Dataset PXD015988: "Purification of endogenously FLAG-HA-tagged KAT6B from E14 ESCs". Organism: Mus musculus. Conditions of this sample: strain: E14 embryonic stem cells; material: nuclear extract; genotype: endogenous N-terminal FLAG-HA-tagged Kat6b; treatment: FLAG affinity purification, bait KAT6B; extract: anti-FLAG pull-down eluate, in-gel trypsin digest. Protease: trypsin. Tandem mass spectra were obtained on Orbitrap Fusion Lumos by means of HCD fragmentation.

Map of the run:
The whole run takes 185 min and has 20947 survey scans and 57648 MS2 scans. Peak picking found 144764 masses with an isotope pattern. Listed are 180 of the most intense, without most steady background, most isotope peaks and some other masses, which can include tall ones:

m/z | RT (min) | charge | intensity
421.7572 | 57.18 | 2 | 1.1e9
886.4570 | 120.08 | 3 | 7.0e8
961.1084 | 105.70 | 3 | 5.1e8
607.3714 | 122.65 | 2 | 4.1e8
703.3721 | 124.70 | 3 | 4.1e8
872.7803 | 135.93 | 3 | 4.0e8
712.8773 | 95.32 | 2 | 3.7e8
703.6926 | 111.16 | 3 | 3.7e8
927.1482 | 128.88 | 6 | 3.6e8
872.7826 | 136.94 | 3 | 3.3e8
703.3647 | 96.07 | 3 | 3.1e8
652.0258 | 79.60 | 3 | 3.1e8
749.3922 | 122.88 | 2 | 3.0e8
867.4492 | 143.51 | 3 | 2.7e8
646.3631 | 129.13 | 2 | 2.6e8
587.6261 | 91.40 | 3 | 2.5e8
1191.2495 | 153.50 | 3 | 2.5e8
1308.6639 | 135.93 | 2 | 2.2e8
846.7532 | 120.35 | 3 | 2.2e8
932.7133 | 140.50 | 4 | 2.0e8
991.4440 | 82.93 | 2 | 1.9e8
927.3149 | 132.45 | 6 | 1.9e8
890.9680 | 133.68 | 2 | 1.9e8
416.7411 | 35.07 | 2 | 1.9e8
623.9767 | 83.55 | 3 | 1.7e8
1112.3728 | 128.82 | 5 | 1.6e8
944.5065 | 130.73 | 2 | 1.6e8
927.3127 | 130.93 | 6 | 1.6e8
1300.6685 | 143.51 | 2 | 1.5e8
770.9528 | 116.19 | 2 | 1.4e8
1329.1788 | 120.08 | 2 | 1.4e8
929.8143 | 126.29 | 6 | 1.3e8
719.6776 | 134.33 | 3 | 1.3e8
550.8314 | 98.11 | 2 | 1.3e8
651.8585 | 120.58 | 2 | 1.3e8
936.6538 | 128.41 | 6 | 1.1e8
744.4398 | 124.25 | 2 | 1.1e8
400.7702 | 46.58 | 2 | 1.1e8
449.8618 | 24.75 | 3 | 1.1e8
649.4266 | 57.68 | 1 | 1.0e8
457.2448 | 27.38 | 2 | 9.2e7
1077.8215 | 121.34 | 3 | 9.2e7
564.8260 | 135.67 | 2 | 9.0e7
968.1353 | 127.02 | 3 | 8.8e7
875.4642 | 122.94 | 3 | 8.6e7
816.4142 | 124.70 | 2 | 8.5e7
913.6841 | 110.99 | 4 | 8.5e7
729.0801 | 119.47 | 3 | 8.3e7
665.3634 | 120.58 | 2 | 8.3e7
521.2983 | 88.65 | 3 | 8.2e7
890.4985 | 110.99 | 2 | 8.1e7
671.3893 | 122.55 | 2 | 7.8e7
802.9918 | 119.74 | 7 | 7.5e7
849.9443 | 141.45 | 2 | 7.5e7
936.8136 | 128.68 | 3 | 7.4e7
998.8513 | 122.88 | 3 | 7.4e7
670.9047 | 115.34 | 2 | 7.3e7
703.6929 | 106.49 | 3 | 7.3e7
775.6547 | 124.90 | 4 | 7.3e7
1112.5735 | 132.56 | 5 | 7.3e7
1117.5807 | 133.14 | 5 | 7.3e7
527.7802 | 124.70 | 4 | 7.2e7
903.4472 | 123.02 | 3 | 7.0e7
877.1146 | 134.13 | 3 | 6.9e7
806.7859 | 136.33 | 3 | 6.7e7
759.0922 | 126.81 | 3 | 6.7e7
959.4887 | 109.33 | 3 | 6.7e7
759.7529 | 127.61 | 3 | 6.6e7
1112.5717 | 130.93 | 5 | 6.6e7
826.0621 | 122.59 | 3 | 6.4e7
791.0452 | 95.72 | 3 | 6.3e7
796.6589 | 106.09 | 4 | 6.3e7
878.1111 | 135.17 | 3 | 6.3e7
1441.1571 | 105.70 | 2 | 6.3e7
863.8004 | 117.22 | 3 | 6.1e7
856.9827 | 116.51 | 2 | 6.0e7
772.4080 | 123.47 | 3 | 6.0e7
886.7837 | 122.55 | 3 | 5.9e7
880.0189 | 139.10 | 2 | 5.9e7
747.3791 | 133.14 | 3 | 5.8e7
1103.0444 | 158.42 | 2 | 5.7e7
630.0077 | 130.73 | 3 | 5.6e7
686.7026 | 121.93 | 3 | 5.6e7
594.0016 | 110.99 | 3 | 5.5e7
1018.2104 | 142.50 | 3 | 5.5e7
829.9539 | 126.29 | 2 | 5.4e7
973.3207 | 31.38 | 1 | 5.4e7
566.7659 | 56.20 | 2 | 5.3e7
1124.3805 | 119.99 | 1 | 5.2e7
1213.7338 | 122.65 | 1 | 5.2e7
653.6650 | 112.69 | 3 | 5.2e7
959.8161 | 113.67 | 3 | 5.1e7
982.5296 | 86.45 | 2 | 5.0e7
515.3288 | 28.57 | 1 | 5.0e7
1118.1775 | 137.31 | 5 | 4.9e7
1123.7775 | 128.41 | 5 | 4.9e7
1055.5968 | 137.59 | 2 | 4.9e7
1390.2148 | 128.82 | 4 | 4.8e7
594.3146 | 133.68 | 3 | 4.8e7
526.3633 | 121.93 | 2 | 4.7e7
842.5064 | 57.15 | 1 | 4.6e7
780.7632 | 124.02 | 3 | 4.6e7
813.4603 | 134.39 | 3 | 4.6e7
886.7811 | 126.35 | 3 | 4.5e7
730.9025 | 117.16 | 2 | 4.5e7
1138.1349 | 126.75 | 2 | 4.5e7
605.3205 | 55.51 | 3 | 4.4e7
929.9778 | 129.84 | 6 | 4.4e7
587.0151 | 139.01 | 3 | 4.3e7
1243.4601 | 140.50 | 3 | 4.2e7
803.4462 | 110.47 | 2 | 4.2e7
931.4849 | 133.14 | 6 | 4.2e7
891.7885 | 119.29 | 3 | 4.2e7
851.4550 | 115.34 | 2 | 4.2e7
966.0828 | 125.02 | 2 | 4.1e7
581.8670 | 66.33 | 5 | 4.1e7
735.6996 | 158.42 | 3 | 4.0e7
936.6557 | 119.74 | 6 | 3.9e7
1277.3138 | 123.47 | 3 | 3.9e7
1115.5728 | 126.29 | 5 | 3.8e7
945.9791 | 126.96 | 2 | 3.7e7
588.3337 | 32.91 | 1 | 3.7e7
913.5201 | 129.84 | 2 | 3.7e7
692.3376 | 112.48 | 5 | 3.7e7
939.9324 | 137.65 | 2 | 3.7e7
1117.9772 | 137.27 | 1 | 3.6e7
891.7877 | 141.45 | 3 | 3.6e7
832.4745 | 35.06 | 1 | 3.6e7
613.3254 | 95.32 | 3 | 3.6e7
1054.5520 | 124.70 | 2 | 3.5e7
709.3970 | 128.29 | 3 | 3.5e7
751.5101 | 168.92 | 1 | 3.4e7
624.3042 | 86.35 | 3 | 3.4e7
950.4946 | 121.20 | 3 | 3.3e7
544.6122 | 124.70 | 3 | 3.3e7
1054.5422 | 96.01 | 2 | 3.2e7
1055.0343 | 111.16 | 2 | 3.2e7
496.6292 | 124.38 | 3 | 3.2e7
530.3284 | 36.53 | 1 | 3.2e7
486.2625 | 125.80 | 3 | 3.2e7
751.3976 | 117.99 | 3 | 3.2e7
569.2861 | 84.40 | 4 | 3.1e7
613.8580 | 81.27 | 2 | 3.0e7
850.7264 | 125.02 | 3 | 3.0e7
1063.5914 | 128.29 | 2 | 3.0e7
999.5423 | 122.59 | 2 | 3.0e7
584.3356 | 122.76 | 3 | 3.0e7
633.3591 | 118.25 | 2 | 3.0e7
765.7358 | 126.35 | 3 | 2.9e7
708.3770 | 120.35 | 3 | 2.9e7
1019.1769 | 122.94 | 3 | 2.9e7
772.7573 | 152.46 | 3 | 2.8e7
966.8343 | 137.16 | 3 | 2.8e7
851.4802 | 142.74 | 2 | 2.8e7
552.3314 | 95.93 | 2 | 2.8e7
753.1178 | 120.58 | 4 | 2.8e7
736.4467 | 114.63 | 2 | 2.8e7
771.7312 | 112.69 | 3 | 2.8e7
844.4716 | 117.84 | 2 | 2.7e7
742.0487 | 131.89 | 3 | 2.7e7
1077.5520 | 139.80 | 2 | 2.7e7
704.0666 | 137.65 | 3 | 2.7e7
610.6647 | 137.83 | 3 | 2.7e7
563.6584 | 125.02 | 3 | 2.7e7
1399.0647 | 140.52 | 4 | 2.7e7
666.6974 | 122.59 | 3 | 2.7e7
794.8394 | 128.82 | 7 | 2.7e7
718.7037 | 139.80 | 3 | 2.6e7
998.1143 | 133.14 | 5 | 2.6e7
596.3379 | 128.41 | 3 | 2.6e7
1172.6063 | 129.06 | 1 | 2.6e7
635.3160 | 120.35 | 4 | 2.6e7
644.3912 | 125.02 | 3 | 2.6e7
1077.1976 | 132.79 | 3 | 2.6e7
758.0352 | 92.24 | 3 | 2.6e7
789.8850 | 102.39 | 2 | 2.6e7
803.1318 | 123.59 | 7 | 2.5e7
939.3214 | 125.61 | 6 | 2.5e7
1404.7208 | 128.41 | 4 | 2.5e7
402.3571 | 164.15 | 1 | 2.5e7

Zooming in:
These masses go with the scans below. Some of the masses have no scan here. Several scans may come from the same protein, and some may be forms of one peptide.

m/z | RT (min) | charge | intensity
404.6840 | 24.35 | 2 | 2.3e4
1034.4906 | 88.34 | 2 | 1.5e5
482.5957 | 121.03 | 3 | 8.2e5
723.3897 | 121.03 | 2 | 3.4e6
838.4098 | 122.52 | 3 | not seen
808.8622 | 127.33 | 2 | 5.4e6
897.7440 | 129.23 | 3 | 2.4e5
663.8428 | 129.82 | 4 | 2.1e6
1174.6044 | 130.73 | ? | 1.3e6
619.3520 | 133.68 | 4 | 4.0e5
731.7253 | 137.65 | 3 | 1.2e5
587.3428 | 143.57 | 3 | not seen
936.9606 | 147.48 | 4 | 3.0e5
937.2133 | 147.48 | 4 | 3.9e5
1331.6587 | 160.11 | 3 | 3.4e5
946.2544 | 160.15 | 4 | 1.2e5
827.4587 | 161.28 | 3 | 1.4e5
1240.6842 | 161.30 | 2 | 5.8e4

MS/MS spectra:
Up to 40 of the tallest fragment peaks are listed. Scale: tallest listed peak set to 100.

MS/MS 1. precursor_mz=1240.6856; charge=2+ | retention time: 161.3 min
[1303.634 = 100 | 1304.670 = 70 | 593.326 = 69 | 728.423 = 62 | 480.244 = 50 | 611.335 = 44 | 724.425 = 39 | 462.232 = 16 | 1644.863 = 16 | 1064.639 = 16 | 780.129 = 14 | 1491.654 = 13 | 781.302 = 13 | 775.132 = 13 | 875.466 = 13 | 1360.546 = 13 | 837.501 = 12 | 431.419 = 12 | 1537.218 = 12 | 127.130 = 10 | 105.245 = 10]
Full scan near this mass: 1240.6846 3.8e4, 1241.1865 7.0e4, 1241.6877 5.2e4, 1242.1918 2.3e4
Explained peaks: 728.423 y7 | 1303.634 y12 | 611.335 b6 | 724.425 b7 | 837.501 b8 | 1064.639 b10 | 480.244 b5-H2O | 593.326 b6-H2O
Shortlist: {"(pyro)-QVVSTLLINIIPEDYAPLNLSGK": "90%"}
Source protein: DNA-directed RNA polymerase I subunit RPA1 (Polr1a, O35134)

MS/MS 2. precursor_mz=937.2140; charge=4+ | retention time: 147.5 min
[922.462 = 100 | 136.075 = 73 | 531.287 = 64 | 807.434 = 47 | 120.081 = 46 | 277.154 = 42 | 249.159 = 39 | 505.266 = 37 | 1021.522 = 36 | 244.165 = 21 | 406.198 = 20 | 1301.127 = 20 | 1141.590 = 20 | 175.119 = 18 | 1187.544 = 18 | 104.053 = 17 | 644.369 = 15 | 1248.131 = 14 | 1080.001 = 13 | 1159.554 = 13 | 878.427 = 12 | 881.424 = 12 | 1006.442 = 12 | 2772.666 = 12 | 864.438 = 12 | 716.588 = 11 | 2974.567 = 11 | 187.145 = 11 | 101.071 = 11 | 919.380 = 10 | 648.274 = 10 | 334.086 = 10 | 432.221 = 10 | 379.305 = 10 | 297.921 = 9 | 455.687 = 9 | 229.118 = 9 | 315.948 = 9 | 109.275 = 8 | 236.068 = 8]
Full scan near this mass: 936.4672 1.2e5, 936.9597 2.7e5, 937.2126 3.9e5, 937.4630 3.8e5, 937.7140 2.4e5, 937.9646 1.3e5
Explained peaks: 175.119 y1 | 531.287 y4 | 644.369 y5 | 807.434 y6 | 922.462 y7 | 1021.522 y8 | 1080.001 y18(2+) | 1187.544 y20(2+) | 277.154 b2 | 406.198 b3 | 505.266 b4 | 249.159 a2 | 229.118 int(EV) | 101.071 Q immonium | 104.053 M immonium | 120.081 F immonium | 136.075 Y immonium
Shortlist: {"YLEVVLNTLQQASQAQ(deam)VDKSDFDMVDYLNELR": "80%"}
Source protein: Importin subunit beta-1 (Kpnb1, P70168), if the peptide is right

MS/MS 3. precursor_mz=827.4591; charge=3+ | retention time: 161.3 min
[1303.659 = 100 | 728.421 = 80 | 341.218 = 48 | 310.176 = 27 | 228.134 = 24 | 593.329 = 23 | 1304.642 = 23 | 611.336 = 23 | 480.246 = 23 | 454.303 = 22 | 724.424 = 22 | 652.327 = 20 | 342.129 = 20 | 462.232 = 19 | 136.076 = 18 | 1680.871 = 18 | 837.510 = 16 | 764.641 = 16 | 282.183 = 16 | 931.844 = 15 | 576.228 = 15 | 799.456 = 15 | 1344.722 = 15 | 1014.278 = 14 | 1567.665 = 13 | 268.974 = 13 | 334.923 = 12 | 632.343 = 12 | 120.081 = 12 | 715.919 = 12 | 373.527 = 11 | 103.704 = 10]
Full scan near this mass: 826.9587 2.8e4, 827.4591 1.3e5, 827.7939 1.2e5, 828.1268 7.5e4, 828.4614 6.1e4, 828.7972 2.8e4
The same neutral mass as scan 1, at another charge and at about the same time. Recurring here: scan 1's b6, b7, b8, y7 and y12.
Explained peaks: 728.421 y7 | 799.456 y8 | 1303.659 y12 | 652.327 y12(2+) | 310.176 b3 | 611.336 b6 | 724.424 b7 | 837.510 b8 | 480.246 b5-H2O | 593.329 b6-H2O | 282.183 a3 | 228.134 int(IN) | 341.218 int(LIN) | 342.129 int(PED) | 454.303 int(LLIN) | 576.228 int(PEDYA) | 136.076 Y immonium
Shortlist: {"(pyro)-QVVSTLLINIIPEDYAPLNLSGK": "90%"}
Source protein: DNA-directed RNA polymerase I subunit RPA1 (Polr1a, O35134)

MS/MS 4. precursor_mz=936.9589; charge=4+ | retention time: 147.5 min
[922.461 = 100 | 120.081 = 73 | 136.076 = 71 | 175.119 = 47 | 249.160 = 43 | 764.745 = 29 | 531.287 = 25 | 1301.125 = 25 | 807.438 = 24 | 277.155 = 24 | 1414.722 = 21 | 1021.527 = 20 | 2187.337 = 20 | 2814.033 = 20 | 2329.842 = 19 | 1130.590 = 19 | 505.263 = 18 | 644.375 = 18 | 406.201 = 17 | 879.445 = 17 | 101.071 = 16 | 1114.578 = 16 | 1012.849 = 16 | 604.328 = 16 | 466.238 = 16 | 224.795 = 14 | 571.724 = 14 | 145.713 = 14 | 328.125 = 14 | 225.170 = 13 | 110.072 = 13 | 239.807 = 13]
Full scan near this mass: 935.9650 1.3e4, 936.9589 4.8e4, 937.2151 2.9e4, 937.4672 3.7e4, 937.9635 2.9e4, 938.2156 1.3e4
Explained peaks: 175.119 y1 | 531.287 y4 | 644.375 y5 | 807.438 y6 | 922.461 y7 | 1021.527 y8 | 277.155 b2 | 406.201 b3 | 505.263 b4 | 604.328 b5 | 249.160 a2 | 101.071 Q immonium | 120.081 F immonium | 136.076 Y immonium
Shortlist: {"YLEVVLNTLQQASQAQVDKSDFDMVDYLNELR": "90%"}
Source protein: Importin subunit beta-1 (Kpnb1, P70168)

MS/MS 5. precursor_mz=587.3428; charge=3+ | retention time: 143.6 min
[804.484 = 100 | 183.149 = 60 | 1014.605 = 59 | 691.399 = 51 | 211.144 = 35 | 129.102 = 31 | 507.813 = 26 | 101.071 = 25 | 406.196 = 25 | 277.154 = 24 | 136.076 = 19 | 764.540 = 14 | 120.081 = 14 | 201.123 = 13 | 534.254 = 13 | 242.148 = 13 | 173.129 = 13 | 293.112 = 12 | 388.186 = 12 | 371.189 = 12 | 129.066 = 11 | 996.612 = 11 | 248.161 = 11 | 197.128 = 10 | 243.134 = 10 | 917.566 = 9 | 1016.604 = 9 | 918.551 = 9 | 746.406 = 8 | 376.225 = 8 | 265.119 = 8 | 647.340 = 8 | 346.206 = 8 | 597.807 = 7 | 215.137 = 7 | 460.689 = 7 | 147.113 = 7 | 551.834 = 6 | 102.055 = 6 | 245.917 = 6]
Explained peaks: 147.113 y1 | 248.161 y2 | 691.399 y6 | 346.206 y6(2+) | 804.484 y7 | 917.566 y8 | 507.813 y9(2+) | 129.066 b2 | 242.148 b3 | 371.189 b4 | 534.254 b5 | 647.340 b6 | 746.406 b7 | 129.102 y1-H2O | 996.612 y9-H2O | 101.071 a2 | 183.149 int(PI-CO) | 197.128 int(VP) | 211.144 int(PI) | 215.137 int(LT) | 243.134 int(LQ(deam)) | 265.119 int(Q(deam)Y-CO) | 277.154 int(YL) | 293.112 int(Q(deam)Y) | 376.225 int(YLV) | 406.196 int(LQ(deam)Y) | 136.076 Y immonium
Shortlist: {"GALQ(deam)YLVPILTQTLTK": "95%"}
Source protein: Importin subunit beta-1 (Kpnb1, P70168)

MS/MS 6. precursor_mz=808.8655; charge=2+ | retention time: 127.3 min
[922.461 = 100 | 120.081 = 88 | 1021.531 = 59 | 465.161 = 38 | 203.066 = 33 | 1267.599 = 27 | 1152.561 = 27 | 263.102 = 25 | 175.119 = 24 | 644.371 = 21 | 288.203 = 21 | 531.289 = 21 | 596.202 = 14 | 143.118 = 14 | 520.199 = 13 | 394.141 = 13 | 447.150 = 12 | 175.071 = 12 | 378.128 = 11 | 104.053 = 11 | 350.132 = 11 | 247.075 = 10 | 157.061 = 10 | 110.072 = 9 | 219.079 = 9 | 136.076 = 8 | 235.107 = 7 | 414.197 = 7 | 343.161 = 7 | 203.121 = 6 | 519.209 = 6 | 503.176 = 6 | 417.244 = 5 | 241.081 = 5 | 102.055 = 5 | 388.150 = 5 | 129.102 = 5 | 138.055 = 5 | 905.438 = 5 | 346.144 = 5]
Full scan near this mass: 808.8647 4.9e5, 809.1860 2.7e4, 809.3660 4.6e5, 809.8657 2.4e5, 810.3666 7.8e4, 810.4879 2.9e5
Relative to scan 4, this peptide measures about 2128.09 Da lighter. Recurring here: scan 4's y1, y4, y5, y7 and y8.
Explained peaks: 175.119 y1 | 288.203 y2 | 417.244 y3 | 531.289 y4 | 644.371 y5 | 922.461 y7 | 1021.531 y8 | 1152.561 y9 | 1267.599 y10 | 203.066 b2 | 350.132 b3 | 465.161 b4 | 596.202 b5 | 905.438 y7-NH3 | 447.150 b4-H2O | 175.071 a2 | 219.079 int(DM-CO) | 235.107 int(DF-CO) | 247.075 int(DM) | 263.102 int(DF) | 346.144 int(DMV) | 378.128 int(DFD) | 394.141 int(FDM) | 102.055 E immonium | 104.053 M immonium | 120.081 F immonium | 136.076 Y immonium
Shortlist: {"SDFDMVDYLNELR": "99%"}
Source protein: Importin subunit beta-1 (Kpnb1, P70168)

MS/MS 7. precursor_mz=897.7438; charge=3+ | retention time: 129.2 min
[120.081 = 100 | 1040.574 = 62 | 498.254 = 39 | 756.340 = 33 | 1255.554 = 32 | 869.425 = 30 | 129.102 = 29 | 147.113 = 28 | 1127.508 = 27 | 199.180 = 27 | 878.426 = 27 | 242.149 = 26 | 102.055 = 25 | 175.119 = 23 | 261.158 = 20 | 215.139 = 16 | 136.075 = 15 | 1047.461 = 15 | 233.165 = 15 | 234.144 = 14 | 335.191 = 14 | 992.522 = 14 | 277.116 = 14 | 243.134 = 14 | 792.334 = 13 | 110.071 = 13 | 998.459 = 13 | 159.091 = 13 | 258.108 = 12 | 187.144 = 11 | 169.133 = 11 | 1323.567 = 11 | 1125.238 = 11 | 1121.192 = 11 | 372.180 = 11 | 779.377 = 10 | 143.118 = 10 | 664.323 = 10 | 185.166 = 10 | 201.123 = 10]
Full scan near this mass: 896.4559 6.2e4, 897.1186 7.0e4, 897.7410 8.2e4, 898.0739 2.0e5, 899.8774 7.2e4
Explained peaks: 147.113 y1 | 234.144 y2 | 335.191 y3 | 498.254 y4 | 756.340 y6 | 869.425 y7 | 998.459 y8 | 1127.508 y9 | 1255.554 y10 | 261.158 b2 | 792.334 b7 | 1047.461 b10 | 1323.567 b12 | 129.102 y1-H2O | 233.165 a2 | 215.139 int(LE-CO) | 242.149 int(IQ) | 243.134 int(LE) | 258.108 int(QE) | 277.116 int(FE) | 102.055 E immonium | 120.081 F immonium | 136.075 Y immonium
Shortlist: {"FLEETGDPSAFEIQEELEEYTSK": "99%"}
Source protein: DNA-directed RNA polymerase I subunit RPA1 (Polr1a, O35134)

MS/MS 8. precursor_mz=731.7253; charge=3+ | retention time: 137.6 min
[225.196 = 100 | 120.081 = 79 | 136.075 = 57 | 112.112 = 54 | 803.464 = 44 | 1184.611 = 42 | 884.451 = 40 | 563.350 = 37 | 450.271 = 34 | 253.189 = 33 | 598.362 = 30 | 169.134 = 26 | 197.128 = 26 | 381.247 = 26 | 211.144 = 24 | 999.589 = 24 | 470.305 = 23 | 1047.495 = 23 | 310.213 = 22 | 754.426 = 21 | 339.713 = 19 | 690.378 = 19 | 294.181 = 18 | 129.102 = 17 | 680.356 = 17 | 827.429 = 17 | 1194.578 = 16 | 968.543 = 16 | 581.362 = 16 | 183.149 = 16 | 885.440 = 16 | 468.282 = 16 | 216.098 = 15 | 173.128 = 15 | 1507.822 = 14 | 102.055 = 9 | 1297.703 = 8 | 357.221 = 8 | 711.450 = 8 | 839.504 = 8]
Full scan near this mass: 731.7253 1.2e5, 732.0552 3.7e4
Explained peaks: 294.181 y2 | 680.356 y6 | 827.429 y7 | 884.451 y8 | 1047.495 y9 | 1194.578 y10 | 690.378 b6 | 803.464 b7 | 999.589 b9 | 129.102 y1-H2O | 310.213 int(IPV) | 381.247 int(LGIP) | 120.081 F immonium | 136.075 Y immonium
Shortlist: {"KLDYLGIPVFYGFGLTDFK": "90%"}
Source protein: Serine/threonine-protein kinase VRK2 (Vrk2, Q8BN21)

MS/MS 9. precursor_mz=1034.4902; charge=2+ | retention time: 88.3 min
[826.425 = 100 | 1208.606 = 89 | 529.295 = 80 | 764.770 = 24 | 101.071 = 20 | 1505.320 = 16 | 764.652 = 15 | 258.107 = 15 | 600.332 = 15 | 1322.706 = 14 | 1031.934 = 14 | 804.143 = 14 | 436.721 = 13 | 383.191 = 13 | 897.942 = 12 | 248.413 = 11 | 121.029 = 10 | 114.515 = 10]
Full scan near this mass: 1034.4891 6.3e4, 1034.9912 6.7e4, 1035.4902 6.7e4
Explained peaks: 529.295 y5 | 600.332 y6 | 826.425 y8 | 1208.606 y12 | 258.107 int(QE) | 383.191 int(PEGV) | 101.071 Q immonium
Shortlist: {"SDQEGTELPEGVPEAPGIDK": "60%"}
Source protein: DNA-directed RNA polymerase I subunit RPA1 (Polr1a, O35134), if the peptide is right

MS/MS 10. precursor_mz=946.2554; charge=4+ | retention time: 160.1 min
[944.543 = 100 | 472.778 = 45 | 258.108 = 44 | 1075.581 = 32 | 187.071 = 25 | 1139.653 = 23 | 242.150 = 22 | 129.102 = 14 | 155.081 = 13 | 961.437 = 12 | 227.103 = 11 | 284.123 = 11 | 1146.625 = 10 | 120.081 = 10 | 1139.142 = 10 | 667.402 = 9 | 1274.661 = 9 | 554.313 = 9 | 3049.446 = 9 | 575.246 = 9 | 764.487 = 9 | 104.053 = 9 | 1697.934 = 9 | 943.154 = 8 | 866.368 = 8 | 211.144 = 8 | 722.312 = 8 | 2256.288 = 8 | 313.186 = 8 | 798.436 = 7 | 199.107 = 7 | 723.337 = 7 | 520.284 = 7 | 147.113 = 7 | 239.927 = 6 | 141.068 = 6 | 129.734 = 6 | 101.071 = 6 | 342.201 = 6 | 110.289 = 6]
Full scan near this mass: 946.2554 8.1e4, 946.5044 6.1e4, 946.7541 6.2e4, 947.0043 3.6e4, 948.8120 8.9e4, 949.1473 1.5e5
Explained peaks: 147.113 y1 | 520.284 y4 | 944.543 y8 | 472.778 y8(2+) | 1075.581 y9 | 1146.625 y10 | 1274.661 y11 | 1139.142 y20(2+) | 187.071 b2 | 258.108 b3 | 575.246 b6 | 722.312 b7 | 866.368 b9 | 129.102 y1-H2O | 961.437 b10-H2O | 155.081 int(GP) | 199.107 int(PT) | 211.144 int(PL) | 227.103 int(PE) | 242.150 int(QL) | 284.123 int(EGP) | 313.186 int(IQA) | 554.313 int(PTLIE) | 667.402 int(PTLIEL) | 101.071 Q immonium | 104.053 M immonium | 120.081 F immonium | 1139.653 y20(2+) 13C
Shortlist: {"DAAVM(ox)AFGSILEGPEPNQLKPLVIQAMPTLIELMK as its M+1 isotope": "75%", "DAAVM(ox)AFGSILEGPEPN(deam)QLKPLVIQAMPTLIELMK": "10%"}
The extra dalton could be deamidation or an isotope peak.
Source protein: Importin subunit beta-1 (Kpnb1, P70168)

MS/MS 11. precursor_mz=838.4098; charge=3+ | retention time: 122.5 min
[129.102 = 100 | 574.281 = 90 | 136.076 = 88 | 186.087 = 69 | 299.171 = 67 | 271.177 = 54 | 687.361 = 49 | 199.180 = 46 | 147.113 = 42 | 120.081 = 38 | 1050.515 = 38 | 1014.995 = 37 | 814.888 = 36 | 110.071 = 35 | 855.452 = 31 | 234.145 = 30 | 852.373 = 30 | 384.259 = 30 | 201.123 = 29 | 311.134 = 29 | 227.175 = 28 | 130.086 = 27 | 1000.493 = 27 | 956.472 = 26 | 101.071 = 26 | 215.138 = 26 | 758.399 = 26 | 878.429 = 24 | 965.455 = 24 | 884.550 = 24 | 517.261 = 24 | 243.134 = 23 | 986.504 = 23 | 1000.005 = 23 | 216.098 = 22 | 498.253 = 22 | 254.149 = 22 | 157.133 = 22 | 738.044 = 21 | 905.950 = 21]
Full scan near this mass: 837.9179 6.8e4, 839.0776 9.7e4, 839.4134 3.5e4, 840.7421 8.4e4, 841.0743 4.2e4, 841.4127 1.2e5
Explained peaks: 147.113 y1 | 234.145 y2 | 517.261 y5 | 574.281 y6 | 687.361 y7 | 758.399 y8 | 986.504 y10 | 129.102 y1-H2O | 130.086 y1-NH3 | 136.076 Y immonium
Shortlist: {"YVDYLGNPSANGLYDLALGPADSK": "90%"}
Source protein: DNA-directed RNA polymerase I subunit RPA1 (Polr1a, O35134)

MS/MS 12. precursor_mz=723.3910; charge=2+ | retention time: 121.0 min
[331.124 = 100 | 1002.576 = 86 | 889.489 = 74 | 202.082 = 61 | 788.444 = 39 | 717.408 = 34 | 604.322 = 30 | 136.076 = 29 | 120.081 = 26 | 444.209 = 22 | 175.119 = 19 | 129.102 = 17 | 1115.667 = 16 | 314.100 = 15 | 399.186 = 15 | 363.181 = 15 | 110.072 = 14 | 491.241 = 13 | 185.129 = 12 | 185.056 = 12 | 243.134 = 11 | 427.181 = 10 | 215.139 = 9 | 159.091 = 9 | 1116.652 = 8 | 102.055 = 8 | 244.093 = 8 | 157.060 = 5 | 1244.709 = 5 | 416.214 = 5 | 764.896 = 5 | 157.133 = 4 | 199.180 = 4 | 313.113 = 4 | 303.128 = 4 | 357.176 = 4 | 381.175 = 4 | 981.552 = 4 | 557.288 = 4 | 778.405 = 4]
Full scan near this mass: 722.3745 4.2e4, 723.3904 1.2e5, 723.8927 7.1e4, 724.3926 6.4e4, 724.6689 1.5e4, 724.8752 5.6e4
Explained peaks: 175.119 y1 | 363.181 y3 | 491.241 y4 | 604.322 y5 | 717.408 y6 | 788.444 y7 | 889.489 y8 | 1002.576 y9 | 1115.667 y10 | 1244.709 y11 | 202.082 b2 | 331.124 b3 | 444.209 b4 | 557.288 b5 | 185.056 b2-NH3 | 313.113 b3-H2O | 314.100 b3-NH3 | 427.181 b4-NH3 | 303.128 a3 | 416.214 a4 | 157.133 int(AI-CO) | 185.129 int(AI) | 215.139 int(LT) | 243.134 int(EI) | 244.093 int(NE) | 357.176 int(NEI) | 102.055 E immonium
Shortlist: {"SNEILTAIIQGMR": "99%"}
Source protein: Importin subunit beta-1 (Kpnb1, P70168)

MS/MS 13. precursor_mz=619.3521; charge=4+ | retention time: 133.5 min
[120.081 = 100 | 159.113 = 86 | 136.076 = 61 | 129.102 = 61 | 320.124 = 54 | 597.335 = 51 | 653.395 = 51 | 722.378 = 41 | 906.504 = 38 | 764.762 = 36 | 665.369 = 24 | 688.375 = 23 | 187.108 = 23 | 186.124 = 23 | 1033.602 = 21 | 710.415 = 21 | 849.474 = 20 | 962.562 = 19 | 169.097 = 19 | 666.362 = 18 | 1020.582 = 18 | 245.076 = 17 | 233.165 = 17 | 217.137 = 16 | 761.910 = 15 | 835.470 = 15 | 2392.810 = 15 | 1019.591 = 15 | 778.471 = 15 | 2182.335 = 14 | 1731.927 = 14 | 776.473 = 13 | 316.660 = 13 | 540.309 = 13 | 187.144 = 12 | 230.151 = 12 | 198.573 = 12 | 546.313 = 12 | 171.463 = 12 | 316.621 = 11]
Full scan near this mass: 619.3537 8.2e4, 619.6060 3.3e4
Explained peaks: 665.369 y5 | 722.378 y6 | 835.470 y7 | 906.504 y8 | 1019.591 y9 | 688.375 y13(2+) | 761.910 y14(2+) | 187.108 b2 | 540.309 b5 | 653.395 b6 | 129.102 y1-H2O | 169.097 b2-H2O | 159.113 a2 | 320.124 int(FGD) | 120.081 F immonium
Shortlist: {"SVKPQILSVFGDIALAIGGEFK(cam)K": "30%", "SVKPQILSVFGDIALAIGGE(cam)FKK": "10%"}
Localization is not certain.
Source protein: Importin subunit beta-1 (Kpnb1, P70168), if the peptide is right

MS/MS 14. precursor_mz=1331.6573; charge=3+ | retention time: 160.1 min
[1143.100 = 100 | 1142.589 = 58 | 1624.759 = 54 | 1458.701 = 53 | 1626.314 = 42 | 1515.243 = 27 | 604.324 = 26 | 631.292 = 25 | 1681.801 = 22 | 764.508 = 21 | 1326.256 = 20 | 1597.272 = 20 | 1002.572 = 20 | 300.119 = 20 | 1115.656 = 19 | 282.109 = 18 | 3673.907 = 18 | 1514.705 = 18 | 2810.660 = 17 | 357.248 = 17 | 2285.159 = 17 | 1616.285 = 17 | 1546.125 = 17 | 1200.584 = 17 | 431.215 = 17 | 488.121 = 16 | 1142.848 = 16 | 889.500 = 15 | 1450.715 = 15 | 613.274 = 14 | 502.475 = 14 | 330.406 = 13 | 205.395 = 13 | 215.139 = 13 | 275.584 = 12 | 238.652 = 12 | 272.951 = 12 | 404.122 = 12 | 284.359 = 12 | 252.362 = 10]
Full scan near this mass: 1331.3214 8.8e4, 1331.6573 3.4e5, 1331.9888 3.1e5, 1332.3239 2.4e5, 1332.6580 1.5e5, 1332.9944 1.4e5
Explained peaks: 604.324 y5 | 889.500 y8 | 1002.572 y9 | 1115.656 y10 | 2285.159 y20 | 1143.100 y20(2+) | 1200.584 y21(2+) | 1458.701 y25(2+) | 1515.243 y26(2+) | 1681.801 y29(2+) | 431.215 b4 | 631.292 b6 | 1616.285 y28-H2O(2+) | 300.119 b3-H2O | 613.274 b6-H2O | 215.139 int(TL) | 404.122 int(C(cam)QD)
Shortlist: {"ESTLEAIGYIC(cam)QDIDPEQLQDKSN(deam)EILTAIIQGMR": "35%", "ESTLEAIGYIC(cam)QDIDPEQLQ(deam)DKSNEILTAIIQGMR": "25%", "ESTLEAIGYIC(cam)QDIDPEQ(deam)LQDKSNEILTAIIQGMR": "25%"}
Localization is not certain.
Source protein: Importin subunit beta-1 (Kpnb1, P70168)

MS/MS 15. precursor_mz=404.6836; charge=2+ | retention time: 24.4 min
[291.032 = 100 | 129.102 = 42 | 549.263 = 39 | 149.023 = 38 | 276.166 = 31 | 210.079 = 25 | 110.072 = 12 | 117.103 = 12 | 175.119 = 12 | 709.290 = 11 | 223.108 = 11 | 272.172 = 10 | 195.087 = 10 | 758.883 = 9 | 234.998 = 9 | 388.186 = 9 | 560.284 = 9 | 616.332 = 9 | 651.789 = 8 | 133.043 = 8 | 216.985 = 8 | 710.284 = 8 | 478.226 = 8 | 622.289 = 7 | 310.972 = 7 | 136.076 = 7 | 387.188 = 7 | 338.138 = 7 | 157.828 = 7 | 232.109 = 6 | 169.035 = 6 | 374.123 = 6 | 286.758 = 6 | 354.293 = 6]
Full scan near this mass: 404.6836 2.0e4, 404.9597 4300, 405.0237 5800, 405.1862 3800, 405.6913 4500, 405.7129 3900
Explained peaks: 175.119 y1 | 276.166 y2 | 478.226 y4 | 549.263 y5 | 709.290 y6 | 232.109 a2 | 133.043 C(cam) immonium
Shortlist: {"VC(cam)ASDTR": "99%"}
Source protein: PCI domain-containing protein 2 (Pcid2, Q8BFV2)

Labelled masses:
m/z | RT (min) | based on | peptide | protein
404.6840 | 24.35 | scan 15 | VC(cam)ASDTR | Pcid2
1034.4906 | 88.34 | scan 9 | SDQEGTELPEGVPEAPGIDK (uncertain) | Polr1a, if the peptide is right
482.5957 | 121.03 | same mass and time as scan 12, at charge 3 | SNEILTAIIQGMR | Kpnb1
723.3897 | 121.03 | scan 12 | SNEILTAIIQGMR | Kpnb1
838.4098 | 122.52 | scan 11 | YVDYLGNPSANGLYDLALGPADSK | Polr1a
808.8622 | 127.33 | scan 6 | SDFDMVDYLNELR | Kpnb1
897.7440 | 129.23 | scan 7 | FLEETGDPSAFEIQEELEEYTSK | Polr1a
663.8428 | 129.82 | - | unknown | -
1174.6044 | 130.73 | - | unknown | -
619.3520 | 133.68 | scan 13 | SVKPQILSVFGDIALAIGGEFK(cam)K (only a guess) | Kpnb1, if the peptide is right
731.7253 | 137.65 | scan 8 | KLDYLGIPVFYGFGLTDFK | Vrk2
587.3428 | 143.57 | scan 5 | GALQ(deam)YLVPILTQTLTK | Kpnb1
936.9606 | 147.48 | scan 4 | YLEVVLNTLQQASQAQVDKSDFDMVDYLNELR | Kpnb1
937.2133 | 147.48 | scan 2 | YLEVVLNTLQQASQAQ(deam)VDKSDFDMVDYLNELR (uncertain) | Kpnb1, if the peptide is right
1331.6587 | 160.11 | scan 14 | ESTLEAIGYIC(cam)QDIDPEQLQDKSN(deam)EILTAIIQGMR (site uncertain) | Kpnb1
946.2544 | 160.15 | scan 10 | DAAVM(ox)AFGSILEGPEPNQLKPLVIQAMPTLIELMK as its M+1 isotope (uncertain) | Kpnb1
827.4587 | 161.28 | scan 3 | (pyro)-QVVSTLLINIIPEDYAPLNLSGK | Polr1a
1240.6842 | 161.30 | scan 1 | (pyro)-QVVSTLLINIIPEDYAPLNLSGK | Polr1a

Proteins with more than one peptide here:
- Scans 1, 3, 7 and 11: 3 peptides of DNA-directed RNA polymerase I subunit RPA1 (Polr1a, O35134). These scans cover residues 38-61, 145-167 and 693-715 of its 1717 residues. Scan 9 may belong here too.
- Scans 4, 5, 6, 10, 12 and 14: 6 peptides of Importin subunit beta-1 (Kpnb1, P70168). These scans cover residues 148-182, 317-332, 384-418 and 731-762 of its 876 residues. Scans 2 and 13 may belong here too.